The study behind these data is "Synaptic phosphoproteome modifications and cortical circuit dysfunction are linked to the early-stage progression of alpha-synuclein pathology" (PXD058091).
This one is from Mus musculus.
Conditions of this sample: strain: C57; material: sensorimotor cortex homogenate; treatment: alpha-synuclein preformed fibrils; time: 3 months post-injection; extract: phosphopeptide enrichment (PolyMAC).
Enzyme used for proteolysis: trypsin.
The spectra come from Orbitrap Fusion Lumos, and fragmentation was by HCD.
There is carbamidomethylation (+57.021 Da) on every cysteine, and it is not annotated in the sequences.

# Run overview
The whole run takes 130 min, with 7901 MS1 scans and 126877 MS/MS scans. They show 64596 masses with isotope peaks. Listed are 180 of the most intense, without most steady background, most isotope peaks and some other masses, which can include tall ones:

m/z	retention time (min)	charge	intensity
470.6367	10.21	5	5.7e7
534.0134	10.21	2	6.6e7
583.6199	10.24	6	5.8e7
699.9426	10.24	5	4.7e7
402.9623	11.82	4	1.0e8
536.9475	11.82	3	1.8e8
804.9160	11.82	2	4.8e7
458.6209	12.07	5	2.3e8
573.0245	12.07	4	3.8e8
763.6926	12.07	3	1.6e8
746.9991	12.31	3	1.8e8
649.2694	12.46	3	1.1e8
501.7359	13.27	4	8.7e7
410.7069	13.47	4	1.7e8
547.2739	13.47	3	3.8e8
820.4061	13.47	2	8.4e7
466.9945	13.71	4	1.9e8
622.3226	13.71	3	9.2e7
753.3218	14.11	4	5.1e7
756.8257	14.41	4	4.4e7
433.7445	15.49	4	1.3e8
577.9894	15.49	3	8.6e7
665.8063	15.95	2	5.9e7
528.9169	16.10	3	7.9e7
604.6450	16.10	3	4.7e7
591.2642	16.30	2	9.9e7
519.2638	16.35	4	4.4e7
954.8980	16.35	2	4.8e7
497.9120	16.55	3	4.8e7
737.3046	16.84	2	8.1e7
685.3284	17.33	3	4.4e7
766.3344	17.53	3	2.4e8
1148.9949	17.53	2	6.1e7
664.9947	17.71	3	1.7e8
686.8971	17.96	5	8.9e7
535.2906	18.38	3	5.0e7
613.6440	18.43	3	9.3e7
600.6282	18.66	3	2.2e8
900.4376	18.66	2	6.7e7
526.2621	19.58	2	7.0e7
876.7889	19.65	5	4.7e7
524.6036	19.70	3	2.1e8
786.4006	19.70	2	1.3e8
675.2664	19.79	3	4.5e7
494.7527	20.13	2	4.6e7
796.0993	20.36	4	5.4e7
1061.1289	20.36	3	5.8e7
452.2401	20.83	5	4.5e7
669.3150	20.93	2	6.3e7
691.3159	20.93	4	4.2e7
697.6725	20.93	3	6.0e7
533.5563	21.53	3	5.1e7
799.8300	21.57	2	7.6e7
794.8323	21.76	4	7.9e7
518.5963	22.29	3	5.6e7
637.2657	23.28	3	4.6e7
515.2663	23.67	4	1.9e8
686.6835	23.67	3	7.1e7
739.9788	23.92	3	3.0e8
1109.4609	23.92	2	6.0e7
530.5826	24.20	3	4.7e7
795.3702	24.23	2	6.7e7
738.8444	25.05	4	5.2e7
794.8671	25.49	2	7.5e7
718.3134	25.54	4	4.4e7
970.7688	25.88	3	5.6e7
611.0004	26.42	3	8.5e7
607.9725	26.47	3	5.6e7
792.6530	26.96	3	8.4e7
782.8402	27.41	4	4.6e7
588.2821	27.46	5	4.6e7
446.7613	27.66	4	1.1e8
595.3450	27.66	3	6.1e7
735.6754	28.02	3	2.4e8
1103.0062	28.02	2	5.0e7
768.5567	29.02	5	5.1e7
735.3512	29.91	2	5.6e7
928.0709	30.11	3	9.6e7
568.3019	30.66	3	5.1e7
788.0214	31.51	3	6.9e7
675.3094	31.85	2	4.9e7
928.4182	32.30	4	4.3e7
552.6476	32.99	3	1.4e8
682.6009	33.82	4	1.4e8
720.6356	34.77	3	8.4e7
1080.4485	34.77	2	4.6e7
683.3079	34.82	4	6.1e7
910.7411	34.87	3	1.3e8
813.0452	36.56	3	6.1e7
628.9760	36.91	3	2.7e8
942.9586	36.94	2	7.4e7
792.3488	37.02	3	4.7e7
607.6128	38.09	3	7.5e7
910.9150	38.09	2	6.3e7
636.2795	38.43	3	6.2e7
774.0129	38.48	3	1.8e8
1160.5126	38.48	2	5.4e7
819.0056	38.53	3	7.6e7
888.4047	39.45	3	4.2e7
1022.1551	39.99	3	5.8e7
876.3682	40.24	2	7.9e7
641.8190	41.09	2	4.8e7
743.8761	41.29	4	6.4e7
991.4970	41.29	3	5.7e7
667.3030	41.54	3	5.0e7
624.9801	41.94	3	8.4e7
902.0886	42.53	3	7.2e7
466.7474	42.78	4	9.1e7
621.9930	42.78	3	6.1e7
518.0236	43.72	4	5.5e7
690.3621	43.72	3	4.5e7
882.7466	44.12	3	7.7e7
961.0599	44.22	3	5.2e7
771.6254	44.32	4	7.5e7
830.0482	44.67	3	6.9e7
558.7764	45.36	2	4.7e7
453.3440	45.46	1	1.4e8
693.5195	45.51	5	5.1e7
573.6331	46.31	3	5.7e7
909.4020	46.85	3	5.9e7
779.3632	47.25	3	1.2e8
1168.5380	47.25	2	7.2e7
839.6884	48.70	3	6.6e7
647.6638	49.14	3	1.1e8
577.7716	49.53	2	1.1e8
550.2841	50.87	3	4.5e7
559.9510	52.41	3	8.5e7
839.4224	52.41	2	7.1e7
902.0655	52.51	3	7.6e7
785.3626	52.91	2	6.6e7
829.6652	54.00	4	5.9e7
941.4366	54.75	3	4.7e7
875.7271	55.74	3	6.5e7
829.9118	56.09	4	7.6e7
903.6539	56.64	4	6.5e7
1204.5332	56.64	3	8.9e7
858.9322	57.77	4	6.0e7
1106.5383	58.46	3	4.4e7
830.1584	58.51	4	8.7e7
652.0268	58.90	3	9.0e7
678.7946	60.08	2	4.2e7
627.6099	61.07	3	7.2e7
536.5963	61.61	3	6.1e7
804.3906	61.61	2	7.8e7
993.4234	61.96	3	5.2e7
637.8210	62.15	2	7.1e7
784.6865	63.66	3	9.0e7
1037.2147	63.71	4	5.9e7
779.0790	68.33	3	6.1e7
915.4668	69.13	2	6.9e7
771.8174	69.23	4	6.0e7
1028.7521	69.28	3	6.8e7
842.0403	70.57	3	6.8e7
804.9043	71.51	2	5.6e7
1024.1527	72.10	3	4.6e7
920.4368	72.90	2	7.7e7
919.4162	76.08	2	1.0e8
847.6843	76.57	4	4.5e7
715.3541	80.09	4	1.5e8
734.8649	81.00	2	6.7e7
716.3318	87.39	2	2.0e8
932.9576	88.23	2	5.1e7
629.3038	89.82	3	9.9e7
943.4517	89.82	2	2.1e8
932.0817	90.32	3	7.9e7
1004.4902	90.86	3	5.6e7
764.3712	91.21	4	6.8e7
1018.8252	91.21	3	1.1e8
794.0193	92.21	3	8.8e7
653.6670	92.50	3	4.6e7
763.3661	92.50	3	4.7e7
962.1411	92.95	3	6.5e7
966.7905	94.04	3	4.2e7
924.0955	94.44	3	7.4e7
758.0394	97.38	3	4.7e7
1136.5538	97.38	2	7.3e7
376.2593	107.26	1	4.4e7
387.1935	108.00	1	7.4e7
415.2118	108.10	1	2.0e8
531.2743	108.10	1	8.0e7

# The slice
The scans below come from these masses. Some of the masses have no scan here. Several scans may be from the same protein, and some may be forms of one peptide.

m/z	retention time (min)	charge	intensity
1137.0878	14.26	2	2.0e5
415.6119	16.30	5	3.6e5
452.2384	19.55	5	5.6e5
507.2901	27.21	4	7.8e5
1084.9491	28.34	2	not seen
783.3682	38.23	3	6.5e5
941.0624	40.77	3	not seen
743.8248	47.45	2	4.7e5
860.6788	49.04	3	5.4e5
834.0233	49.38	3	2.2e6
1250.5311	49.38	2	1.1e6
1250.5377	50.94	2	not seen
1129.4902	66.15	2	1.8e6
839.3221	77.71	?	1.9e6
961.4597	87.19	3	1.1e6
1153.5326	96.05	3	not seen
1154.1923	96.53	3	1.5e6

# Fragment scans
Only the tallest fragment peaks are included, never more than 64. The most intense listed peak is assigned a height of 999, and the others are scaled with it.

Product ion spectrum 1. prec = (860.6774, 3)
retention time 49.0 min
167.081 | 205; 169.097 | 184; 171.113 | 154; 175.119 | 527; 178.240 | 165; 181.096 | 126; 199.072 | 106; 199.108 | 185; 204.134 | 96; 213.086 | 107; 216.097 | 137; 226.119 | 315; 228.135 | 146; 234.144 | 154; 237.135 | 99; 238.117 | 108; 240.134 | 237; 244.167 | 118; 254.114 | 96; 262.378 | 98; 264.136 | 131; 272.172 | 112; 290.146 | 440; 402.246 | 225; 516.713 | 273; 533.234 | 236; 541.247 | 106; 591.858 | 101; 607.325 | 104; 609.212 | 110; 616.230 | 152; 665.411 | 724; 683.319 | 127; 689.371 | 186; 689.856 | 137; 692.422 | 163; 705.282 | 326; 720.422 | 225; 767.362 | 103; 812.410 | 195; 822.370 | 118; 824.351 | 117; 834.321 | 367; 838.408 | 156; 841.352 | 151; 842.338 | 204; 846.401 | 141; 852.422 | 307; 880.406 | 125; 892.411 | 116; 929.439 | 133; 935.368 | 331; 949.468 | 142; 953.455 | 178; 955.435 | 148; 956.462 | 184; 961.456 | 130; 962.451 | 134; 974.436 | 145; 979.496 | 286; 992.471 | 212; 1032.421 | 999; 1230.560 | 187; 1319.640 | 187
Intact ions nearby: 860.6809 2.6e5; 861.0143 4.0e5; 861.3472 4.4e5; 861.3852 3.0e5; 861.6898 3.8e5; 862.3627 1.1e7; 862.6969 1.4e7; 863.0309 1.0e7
Ranked matches:
1. QSYGES[Phospho]PQLLS[Phospho]PTPTEGDQDDR (confidence 0.75)
2. QSYGESPQLLS[Phospho]PT[Phospho]PTEGDQDDR (confidence 0.05)
3. something else (confidence 0.20)
From: Isoform 4 of Actin-binding LIM protein 2 (Ablim2, Q8BL65-4) (or a close relative), if the peptide is right
Ions assigned (best match): y9 1032.42, y1 175.12, y2 290.15, y7 834.32, y8 935.37, y6 705.28, y9++ 516.71, y4 533.23, b2 216.10, b2-NH3 199.07

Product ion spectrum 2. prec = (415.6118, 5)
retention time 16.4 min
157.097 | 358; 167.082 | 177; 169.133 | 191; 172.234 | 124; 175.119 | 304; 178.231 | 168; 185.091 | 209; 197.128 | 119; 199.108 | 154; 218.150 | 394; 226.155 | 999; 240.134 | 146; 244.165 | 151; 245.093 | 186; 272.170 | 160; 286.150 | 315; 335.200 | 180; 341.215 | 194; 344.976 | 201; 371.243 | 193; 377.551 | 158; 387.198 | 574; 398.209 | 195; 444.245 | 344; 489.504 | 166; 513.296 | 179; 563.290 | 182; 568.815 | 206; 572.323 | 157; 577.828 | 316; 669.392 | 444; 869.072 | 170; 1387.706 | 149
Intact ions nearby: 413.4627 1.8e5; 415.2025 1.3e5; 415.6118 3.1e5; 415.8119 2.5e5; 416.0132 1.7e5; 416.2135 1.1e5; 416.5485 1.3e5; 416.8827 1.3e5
Ranked matches:
1. SPM[Oxidation]PKS[Phospho]PVEEVKPKPEAK (confidence 0.55)
2. S[Phospho]PM[Oxidation]PKSPVEEVKPKPEAK (confidence 0.30)
From: Neurofilament medium polypeptide (Nefm, P08553)
Ions assigned (best match): y6 669.39, y2 218.15, a2 157.10, y4 444.25, y10++ 577.83, b2 185.09, y10-H2O++ 568.82, y6++ 335.20, b2-H2O 167.08

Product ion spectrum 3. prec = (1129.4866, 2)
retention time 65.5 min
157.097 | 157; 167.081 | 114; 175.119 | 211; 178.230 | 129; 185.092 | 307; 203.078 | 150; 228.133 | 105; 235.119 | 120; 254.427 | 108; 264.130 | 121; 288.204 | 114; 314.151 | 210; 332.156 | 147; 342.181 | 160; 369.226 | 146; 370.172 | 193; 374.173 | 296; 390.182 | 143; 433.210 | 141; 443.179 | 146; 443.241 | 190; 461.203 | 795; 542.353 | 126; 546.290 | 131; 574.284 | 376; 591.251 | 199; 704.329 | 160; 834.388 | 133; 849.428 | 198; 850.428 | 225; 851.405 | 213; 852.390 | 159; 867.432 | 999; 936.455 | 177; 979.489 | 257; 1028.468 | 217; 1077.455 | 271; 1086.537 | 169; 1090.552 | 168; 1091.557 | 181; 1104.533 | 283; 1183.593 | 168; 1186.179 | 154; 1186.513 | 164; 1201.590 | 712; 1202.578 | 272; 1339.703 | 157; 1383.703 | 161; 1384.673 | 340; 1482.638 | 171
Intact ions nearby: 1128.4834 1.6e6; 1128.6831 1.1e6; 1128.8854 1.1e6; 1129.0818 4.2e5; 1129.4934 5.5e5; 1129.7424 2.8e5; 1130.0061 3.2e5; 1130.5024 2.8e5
Ranked matches: no peptide assigned

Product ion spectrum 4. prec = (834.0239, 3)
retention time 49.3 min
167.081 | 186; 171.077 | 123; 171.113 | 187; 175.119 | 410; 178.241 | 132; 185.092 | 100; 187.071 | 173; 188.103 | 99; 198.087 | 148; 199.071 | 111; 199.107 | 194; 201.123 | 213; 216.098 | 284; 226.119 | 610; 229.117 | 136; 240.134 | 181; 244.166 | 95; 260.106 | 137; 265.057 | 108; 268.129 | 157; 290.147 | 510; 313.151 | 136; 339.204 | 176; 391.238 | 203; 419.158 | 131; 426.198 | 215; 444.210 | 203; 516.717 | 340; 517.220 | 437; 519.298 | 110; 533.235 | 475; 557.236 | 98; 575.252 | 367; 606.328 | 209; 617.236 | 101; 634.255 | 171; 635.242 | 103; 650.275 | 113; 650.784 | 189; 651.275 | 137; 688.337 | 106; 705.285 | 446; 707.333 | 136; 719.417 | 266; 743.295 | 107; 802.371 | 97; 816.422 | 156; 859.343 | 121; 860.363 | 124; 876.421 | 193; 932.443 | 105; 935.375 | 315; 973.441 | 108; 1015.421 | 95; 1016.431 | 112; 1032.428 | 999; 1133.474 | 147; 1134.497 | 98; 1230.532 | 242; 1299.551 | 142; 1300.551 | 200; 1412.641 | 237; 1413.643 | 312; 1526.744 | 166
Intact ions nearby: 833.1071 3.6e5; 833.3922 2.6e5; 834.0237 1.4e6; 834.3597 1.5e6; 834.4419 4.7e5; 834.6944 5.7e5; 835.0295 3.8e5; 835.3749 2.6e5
Ranked matches:
1. QSYGESPQLLS[Phospho]PTPTEGDQDDR (confidence 0.99)
From: Isoform 4 of Actin-binding LIM protein 2 (Ablim2, Q8BL65-4) (or a close relative)
Ions assigned: y9 1032.43, int(PQ) 226.12, y2 290.15, y4 533.24, y6 705.29, y9++ iso1 517.22, y1 175.12, y9++ 516.72, y8 935.38, y13-H3PO4 iso1 1413.64, b2 216.10, y11 1230.53, y13-H3PO4 1412.64, y12-H3PO4 iso1 1300.55, int(PT) 199.11, int(PT-CO) 171.11, int(SP-H2O) 167.08, int(PQL) 339.20, int(GE) 187.07, b6-H2O 634.26, b2-H2O 198.09, y10 1133.47, y12-H3PO4 1299.55, int(SPQ) 313.15, b4-NH3 419.16, y12-H3PO4++ 650.28, b2-NH3 199.07, int(S[Phospho]P) 265.06, b9-NH3 973.44, b6-NH3 635.24, int(SP) 185.09, a2 188.10

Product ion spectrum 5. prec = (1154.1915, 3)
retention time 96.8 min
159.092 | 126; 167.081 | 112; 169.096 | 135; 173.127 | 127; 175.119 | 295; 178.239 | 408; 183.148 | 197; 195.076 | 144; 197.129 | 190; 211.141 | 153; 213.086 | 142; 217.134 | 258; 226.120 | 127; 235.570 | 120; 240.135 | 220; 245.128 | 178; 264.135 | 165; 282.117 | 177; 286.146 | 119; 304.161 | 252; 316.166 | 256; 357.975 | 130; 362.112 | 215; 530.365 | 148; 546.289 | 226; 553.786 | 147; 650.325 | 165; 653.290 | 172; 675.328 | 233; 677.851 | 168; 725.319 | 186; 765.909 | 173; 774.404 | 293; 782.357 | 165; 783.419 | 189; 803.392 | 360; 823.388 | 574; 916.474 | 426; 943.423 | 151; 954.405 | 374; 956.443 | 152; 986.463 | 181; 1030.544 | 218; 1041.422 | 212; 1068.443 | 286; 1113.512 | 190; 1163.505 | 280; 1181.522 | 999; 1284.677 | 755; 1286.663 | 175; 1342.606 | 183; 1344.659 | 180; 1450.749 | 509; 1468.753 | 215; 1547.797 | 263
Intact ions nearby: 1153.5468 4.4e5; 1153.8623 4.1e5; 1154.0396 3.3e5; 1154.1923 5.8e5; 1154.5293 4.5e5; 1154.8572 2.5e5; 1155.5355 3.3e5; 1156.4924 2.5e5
Ranked matches:
1. SGHLGSGEGGN[Deamidated]GGLPFAACS[Phospho]PPSPSALIQELEER via the M+1 peak (confidence 0.90)
From: Leucine zipper putative tumor suppressor 3 (Lzts3, A2AHG0)
Ions assigned: b14 1181.52, y11 1284.68, y13-H2O 1450.75, y7 916.47, b11 954.41, y6 803.39, y1 175.12, y14-H2O++ 774.40, b13 1068.44, b14-H2O 1163.51, y14-H2O 1547.80, int(PF-CO) 217.13, int(PFA) 316.17, y2 304.16, y5 675.33, y4 546.29, y13 1468.75, int(S[Phospho]PP) 362.11, y14++ 783.42, b8 725.32, int(PF) 245.13, b3 282.12, y12-NH3++ 677.85, b9 782.36, y2-H2O 286.15

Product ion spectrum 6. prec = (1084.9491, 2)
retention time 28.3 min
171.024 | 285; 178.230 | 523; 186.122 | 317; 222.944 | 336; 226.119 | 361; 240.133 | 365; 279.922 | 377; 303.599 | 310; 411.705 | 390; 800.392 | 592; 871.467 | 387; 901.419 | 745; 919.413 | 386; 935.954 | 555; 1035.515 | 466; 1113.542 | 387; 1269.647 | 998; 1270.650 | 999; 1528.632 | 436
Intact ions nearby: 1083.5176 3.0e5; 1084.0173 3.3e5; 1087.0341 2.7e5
Ranked matches: not identified

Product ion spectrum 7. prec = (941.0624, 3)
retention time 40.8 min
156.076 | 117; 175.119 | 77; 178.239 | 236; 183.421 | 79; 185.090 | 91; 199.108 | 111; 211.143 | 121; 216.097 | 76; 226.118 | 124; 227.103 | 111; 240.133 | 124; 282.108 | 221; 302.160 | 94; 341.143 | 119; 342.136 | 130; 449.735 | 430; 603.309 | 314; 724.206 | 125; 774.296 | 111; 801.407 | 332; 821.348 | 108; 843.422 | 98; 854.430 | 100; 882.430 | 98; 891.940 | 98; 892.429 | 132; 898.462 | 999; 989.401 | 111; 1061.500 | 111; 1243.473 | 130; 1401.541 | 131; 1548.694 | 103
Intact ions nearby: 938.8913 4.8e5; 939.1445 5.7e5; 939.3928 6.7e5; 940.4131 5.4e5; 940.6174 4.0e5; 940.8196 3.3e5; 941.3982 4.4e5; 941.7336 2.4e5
Ranked matches:
1. SSPSSSLS[Phospho]PGSGGTDSDSSYPPTPTTER (confidence 0.15)
2. SS[Phospho]PSSSLSPGSGGTDSDSSYPPTPTTER (confidence 0.15)
3. something else (confidence 0.70)
From: Calmin (Clmn, Q8C5W0), if the peptide is right
Ions assigned (best match): y8 898.46, y8++ 449.74, y7 801.41, y5 603.31, b4-H2O 341.14, int(PT) 199.11, y5++ 302.16, int(SP) 185.09, y1 175.12, int(GGT) 216.10

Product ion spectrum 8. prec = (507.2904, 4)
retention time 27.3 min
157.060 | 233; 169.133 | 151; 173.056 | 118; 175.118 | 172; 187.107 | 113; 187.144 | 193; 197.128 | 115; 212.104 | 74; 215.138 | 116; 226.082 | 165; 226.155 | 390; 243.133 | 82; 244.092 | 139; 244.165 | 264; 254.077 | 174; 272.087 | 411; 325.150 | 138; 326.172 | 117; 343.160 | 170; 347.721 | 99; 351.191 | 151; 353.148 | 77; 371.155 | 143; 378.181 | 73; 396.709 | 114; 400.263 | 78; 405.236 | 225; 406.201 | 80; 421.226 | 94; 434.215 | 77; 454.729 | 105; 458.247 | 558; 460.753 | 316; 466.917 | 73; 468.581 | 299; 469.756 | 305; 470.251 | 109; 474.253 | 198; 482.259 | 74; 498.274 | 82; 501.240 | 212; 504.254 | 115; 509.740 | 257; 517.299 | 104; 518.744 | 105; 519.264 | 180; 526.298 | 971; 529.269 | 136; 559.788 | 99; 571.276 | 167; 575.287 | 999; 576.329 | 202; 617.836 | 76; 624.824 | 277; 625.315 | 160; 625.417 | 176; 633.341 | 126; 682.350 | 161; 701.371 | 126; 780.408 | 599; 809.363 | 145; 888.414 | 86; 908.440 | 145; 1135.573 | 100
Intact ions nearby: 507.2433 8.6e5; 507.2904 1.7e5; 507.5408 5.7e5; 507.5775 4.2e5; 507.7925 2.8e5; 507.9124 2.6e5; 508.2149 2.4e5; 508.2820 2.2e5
Ranked matches:
1. IKPKPVEVQVVTHHMQR (confidence 0.90)
From: Actin-related protein 3B (Actr3b, Q641P0)
Ions assigned: y13++ 780.41, y1 175.12, y4 571.28, y11++ 682.35, y7 908.44, y8++ 504.25, y7++ 454.73, y9 1135.57, y3 434.22

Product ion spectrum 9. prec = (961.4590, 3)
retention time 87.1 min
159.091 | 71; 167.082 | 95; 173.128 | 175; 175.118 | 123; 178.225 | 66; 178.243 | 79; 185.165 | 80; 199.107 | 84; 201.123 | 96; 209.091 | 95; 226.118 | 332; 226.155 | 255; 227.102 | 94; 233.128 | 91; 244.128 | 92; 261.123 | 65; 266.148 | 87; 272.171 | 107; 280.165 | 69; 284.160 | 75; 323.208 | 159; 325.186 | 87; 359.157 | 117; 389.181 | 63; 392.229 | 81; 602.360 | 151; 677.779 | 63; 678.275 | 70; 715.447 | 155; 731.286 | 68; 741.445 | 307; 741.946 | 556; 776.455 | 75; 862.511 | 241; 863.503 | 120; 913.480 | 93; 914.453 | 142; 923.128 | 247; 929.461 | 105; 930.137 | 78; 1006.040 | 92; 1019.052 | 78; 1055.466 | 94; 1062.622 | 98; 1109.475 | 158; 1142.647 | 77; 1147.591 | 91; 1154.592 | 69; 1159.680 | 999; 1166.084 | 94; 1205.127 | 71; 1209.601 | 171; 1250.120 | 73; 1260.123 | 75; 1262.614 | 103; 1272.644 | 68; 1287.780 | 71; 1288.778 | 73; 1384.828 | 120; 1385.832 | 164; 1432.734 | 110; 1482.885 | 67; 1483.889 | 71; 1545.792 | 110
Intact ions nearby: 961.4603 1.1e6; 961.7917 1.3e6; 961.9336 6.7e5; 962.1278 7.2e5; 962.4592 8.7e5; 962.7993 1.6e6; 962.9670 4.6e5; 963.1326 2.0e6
Ranked matches:
1. DKDDQEWESTS[Phospho]PPKPTVFISGVIAR (confidence 0.70)
2. DKDDQEWES[Phospho]TSPPKPTVFISGVIAR (confidence 0.20)
3. DKDDQEWEST[Phospho]SPPKPTVFISGVIAR (confidence 0.10)
From: Death-associated protein 1 (Dap, Q91XC8)
Ions assigned (best match): y11 1159.68, b2-H2O 226.12, y14++ 741.45, y8 862.51, y13 iso1 1385.83, int(PPK) 323.21, y7 715.45, y6 602.36, y1 175.12, y13 1384.83, b3 359.16, y22++ 1262.61, y10 1062.62, b2-NH3 227.10, b2 244.13, y11-NH3 1142.65, y12 iso1 1288.78, immonium W 159.09, y12 1287.78, b6 731.29

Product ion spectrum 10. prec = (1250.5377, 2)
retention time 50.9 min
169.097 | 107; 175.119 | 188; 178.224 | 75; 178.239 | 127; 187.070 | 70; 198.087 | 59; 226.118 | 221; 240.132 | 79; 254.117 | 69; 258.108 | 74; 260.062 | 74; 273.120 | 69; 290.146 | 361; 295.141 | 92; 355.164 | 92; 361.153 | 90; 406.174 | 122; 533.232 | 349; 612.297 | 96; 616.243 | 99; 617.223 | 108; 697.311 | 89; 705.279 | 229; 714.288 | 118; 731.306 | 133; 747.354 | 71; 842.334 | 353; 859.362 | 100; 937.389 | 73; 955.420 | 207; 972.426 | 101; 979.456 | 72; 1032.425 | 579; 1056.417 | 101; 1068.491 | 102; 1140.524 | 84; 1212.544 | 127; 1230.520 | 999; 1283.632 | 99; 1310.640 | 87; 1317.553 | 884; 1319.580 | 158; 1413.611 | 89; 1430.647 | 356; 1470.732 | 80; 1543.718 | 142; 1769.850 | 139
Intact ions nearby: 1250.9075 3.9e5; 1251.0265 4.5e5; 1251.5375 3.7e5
The same neutral mass as scan 4, in a different charge state, but 2 min later. A modification may sit on another residue here, which would move the fragments between the two sites. Recurring here: that scan's y1, y2, y4, y6, y9 and y11.
Ranked matches:
1. QSYGES[Phospho]PQLLSPTPTEGDQDDR (confidence 0.80)
2. QS[Phospho]YGESPQLLSPTPTEGDQDDR (confidence 0.05)
From: Isoform 4 of Actin-binding LIM protein 2 (Ablim2, Q8BL65-4) (or a close relative)
Ions assigned (best match): y11 1230.52, y12 1317.55, y9 1032.43, y2 290.15, y13 1430.65, y4 533.23, y6 705.28, int(PQ) 226.12, y1 175.12, y14 1543.72, b7-H3PO4 731.31, b8-H3PO4 859.36, b3-H2O 361.15, y13-NH3 1413.61, int(GE) 187.07, y2-NH3 273.12, b2-H2O 198.09

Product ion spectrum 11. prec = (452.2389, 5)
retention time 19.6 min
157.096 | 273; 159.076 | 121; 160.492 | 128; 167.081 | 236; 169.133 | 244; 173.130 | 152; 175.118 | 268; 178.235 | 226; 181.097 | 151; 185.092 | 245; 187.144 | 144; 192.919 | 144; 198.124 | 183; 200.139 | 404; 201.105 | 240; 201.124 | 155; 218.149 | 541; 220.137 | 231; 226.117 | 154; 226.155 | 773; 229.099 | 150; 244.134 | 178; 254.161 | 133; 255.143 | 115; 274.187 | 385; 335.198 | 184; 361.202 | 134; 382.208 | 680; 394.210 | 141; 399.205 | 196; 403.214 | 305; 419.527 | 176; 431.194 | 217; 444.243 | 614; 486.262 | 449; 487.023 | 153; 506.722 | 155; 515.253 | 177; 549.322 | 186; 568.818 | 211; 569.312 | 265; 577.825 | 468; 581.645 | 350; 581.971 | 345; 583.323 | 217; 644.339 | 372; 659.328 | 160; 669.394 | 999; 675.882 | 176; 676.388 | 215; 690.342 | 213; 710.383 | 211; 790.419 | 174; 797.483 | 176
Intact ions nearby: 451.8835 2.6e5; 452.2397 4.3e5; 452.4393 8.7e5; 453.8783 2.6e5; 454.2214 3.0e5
Ranked matches:
1. AKSPMPKS[Phospho]PVEEVKPKPEAK (confidence 0.80)
2. AKS[Phospho]PMPKSPVEEVKPKPEAK (confidence 0.10)
From: Neurofilament medium polypeptide (Nefm, P08553)
Ions assigned (best match): y6 669.39, y4 444.24, y2 218.15, y10++ 577.83, b2 200.14, y15+++ 581.65, y10-NH3++ 569.31, y12++ iso1 676.39, y10-H2O++ 568.82, y6++ 335.20, y12++ 675.88, y7 797.48, y2-NH3 201.12

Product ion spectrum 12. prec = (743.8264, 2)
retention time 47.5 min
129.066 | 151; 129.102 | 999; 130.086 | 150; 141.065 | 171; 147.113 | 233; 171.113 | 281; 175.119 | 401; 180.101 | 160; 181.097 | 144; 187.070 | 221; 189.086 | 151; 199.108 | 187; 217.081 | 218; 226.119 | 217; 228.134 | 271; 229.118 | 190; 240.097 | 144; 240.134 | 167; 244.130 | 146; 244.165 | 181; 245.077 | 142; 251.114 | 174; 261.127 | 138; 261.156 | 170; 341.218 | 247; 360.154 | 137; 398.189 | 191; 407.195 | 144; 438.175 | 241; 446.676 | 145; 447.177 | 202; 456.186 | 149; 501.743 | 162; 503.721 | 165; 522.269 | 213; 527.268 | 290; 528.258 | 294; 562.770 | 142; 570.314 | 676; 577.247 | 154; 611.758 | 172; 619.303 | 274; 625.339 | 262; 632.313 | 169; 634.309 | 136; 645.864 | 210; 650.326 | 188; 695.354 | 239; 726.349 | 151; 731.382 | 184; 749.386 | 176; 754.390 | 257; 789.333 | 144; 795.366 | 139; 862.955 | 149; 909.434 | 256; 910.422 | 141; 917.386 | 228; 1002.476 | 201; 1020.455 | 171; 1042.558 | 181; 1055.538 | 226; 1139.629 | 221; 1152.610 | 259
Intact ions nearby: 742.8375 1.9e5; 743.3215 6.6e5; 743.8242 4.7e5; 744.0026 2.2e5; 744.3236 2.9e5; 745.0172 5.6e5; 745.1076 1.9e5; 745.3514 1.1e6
Ranked matches: unassigned

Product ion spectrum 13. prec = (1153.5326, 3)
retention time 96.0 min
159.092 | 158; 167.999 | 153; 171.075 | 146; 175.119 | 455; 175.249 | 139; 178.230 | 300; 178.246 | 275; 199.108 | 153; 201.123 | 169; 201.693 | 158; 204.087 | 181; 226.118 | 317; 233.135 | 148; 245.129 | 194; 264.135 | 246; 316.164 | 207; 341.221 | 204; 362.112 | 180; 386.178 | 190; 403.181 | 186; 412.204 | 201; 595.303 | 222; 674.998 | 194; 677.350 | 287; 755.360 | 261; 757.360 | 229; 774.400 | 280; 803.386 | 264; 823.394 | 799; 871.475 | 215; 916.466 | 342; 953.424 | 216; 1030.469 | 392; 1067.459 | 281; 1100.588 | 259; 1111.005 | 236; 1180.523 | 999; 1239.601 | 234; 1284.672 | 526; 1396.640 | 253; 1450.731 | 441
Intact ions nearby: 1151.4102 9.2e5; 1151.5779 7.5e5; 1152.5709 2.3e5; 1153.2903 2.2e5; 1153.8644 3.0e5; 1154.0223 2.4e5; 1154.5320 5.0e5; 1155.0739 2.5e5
Ranked matches:
1. SGHLGSGEGGNGGLPFAACSPPS[Phospho]PSALIQELEER (confidence 0.90)
From: Leucine zipper putative tumor suppressor 3 (Lzts3, A2AHG0)
Ions assigned: b14 1180.52, y14++ 823.39, y11 1284.67, y1 175.12, y13-H3PO4 1450.73, y7 916.47, y12-H3PO4++ 677.35, b13 1067.46, y14-H3PO4++ 774.40, y6 803.39, y9 1100.59, int(PFA) 316.16, int(PF) 245.13, int(PPS[Phospho]) 362.11

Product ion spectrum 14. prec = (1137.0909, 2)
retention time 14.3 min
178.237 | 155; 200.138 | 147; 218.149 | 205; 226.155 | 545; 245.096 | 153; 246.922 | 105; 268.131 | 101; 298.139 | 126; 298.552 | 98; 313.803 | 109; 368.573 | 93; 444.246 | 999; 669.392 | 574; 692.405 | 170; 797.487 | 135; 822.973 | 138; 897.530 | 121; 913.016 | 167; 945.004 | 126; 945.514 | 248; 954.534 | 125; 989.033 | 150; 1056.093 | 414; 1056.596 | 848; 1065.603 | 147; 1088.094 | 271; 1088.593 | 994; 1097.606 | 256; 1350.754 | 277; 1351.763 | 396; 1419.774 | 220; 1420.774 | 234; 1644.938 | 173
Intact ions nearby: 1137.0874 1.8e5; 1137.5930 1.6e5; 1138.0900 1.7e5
Ranked matches:
1. AKSPM[Oxidation]PKS[Phospho]PVEEVKPKPEAK (confidence 0.90)
From: Neurofilament medium polypeptide (Nefm, P08553)
Ions assigned: y4 444.25, y6 669.39, y12 iso1 1351.76, y12 1350.75, p-H3PO4++ 1088.09, y13-H3PO4 iso1 1420.77, y13-H3PO4 1419.77, y2 218.15, y15-H3PO4 1644.94, b7-CH4SO 692.41, b2 200.14, y15-H3PO4++ 822.97, y7 797.49, y17-H3PO4++ 945.00, int(PEA) 298.14

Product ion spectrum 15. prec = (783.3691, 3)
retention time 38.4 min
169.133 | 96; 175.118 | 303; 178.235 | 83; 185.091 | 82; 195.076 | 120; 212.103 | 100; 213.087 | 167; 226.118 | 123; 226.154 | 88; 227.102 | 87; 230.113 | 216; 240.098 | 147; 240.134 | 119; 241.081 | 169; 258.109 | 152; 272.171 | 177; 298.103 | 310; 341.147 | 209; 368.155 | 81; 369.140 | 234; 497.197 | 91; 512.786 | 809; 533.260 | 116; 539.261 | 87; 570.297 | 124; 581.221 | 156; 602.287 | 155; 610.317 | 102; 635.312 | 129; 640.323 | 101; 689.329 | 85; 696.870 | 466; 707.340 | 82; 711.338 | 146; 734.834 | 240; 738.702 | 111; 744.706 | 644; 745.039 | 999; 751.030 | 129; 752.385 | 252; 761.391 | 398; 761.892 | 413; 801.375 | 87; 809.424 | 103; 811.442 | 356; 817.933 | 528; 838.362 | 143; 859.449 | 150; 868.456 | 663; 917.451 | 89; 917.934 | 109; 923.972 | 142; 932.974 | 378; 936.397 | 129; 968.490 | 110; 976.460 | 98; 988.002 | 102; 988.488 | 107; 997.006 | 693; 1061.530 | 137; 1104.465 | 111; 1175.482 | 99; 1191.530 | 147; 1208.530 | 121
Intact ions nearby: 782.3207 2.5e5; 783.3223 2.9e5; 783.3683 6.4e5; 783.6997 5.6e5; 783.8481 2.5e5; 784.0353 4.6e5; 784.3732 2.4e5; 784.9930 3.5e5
Ranked matches:
1. QEGAETLELS[Phospho]ADGRPVTTHTR (confidence 0.99)
From: Vesicular glutamate transporter 1 (Slc17a7, Q3TXX4)
Ions assigned: y9++ 512.79, y19-H3PO4++ 997.01, y16-H3PO4++ 868.46, y15-H3PO4++ 817.93, y13-H3PO4++ 696.87, y14-H3PO4++ iso1 761.89, y14-H3PO4++ 761.39, y17-H3PO4++ 932.97, y7 811.44, b3-NH3 298.10, y1 175.12, b4-NH3 369.14, a2 230.11, b2-NH3 241.08, b2 258.11, b2-H2O 240.10, b7-H2O 711.34, y20-H3PO4++ 1061.53, y10++ 570.30, y18-H3PO4++ 968.49, y12-H3PO4++ 640.32, b5-H2O 497.20, y16++ 917.45, y14-H2O++ 801.38, b4-H2O 368.16

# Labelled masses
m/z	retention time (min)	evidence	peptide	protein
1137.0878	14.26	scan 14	AKSPM[Oxidation]PKS[Phospho]PVEEVKPKPEAK	Nefm
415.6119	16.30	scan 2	SPM[Oxidation]PKS[Phospho]PVEEVKPKPEAK (site uncertain)	Nefm
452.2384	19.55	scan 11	AKSPMPKS[Phospho]PVEEVKPKPEAK (site uncertain)	Nefm
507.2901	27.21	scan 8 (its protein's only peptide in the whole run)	IKPKPVEVQVVTHHMQR	Actr3b (rests on one peptide)
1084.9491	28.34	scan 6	unknown	-
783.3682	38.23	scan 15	QEGAETLELS[Phospho]ADGRPVTTHTR	Slc17a7
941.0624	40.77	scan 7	SSPSSSLS[Phospho]PGSGGTDSDSSYPPTPTTER (only a guess)	Clmn, if the peptide is right
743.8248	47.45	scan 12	unknown	-
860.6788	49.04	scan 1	QSYGES[Phospho]PQLLS[Phospho]PTPTEGDQDDR (uncertain)	Ablim2 (or a close relative), if the peptide is right
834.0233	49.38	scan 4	QSYGESPQLLS[Phospho]PTPTEGDQDDR	Ablim2 (or a close relative)
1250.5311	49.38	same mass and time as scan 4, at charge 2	QSYGESPQLLS[Phospho]PTPTEGDQDDR	Ablim2 (or a close relative)
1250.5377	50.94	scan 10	QSYGES[Phospho]PQLLSPTPTEGDQDDR (site uncertain)	Ablim2 (or a close relative)
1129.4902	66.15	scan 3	unknown	-
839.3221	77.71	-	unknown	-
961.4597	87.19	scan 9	DKDDQEWESTS[Phospho]PPKPTVFISGVIAR (site uncertain)	Dap
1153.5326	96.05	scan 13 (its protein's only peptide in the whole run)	SGHLGSGEGGNGGLPFAACSPPS[Phospho]PSALIQELEER	Lzts3 (rests on one peptide)
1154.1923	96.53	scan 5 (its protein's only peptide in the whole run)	SGHLGSGEGGN[Deamidated]GGLPFAACS[Phospho]PPSPSALIQELEER via the M+1 peak	Lzts3 (rests on one peptide)

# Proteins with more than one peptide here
- Scans 2, 11 and 14: 2 peptides of Neurofilament medium polypeptide (Nefm, P08553). These scans cover residues 603-622 of its 848 residues.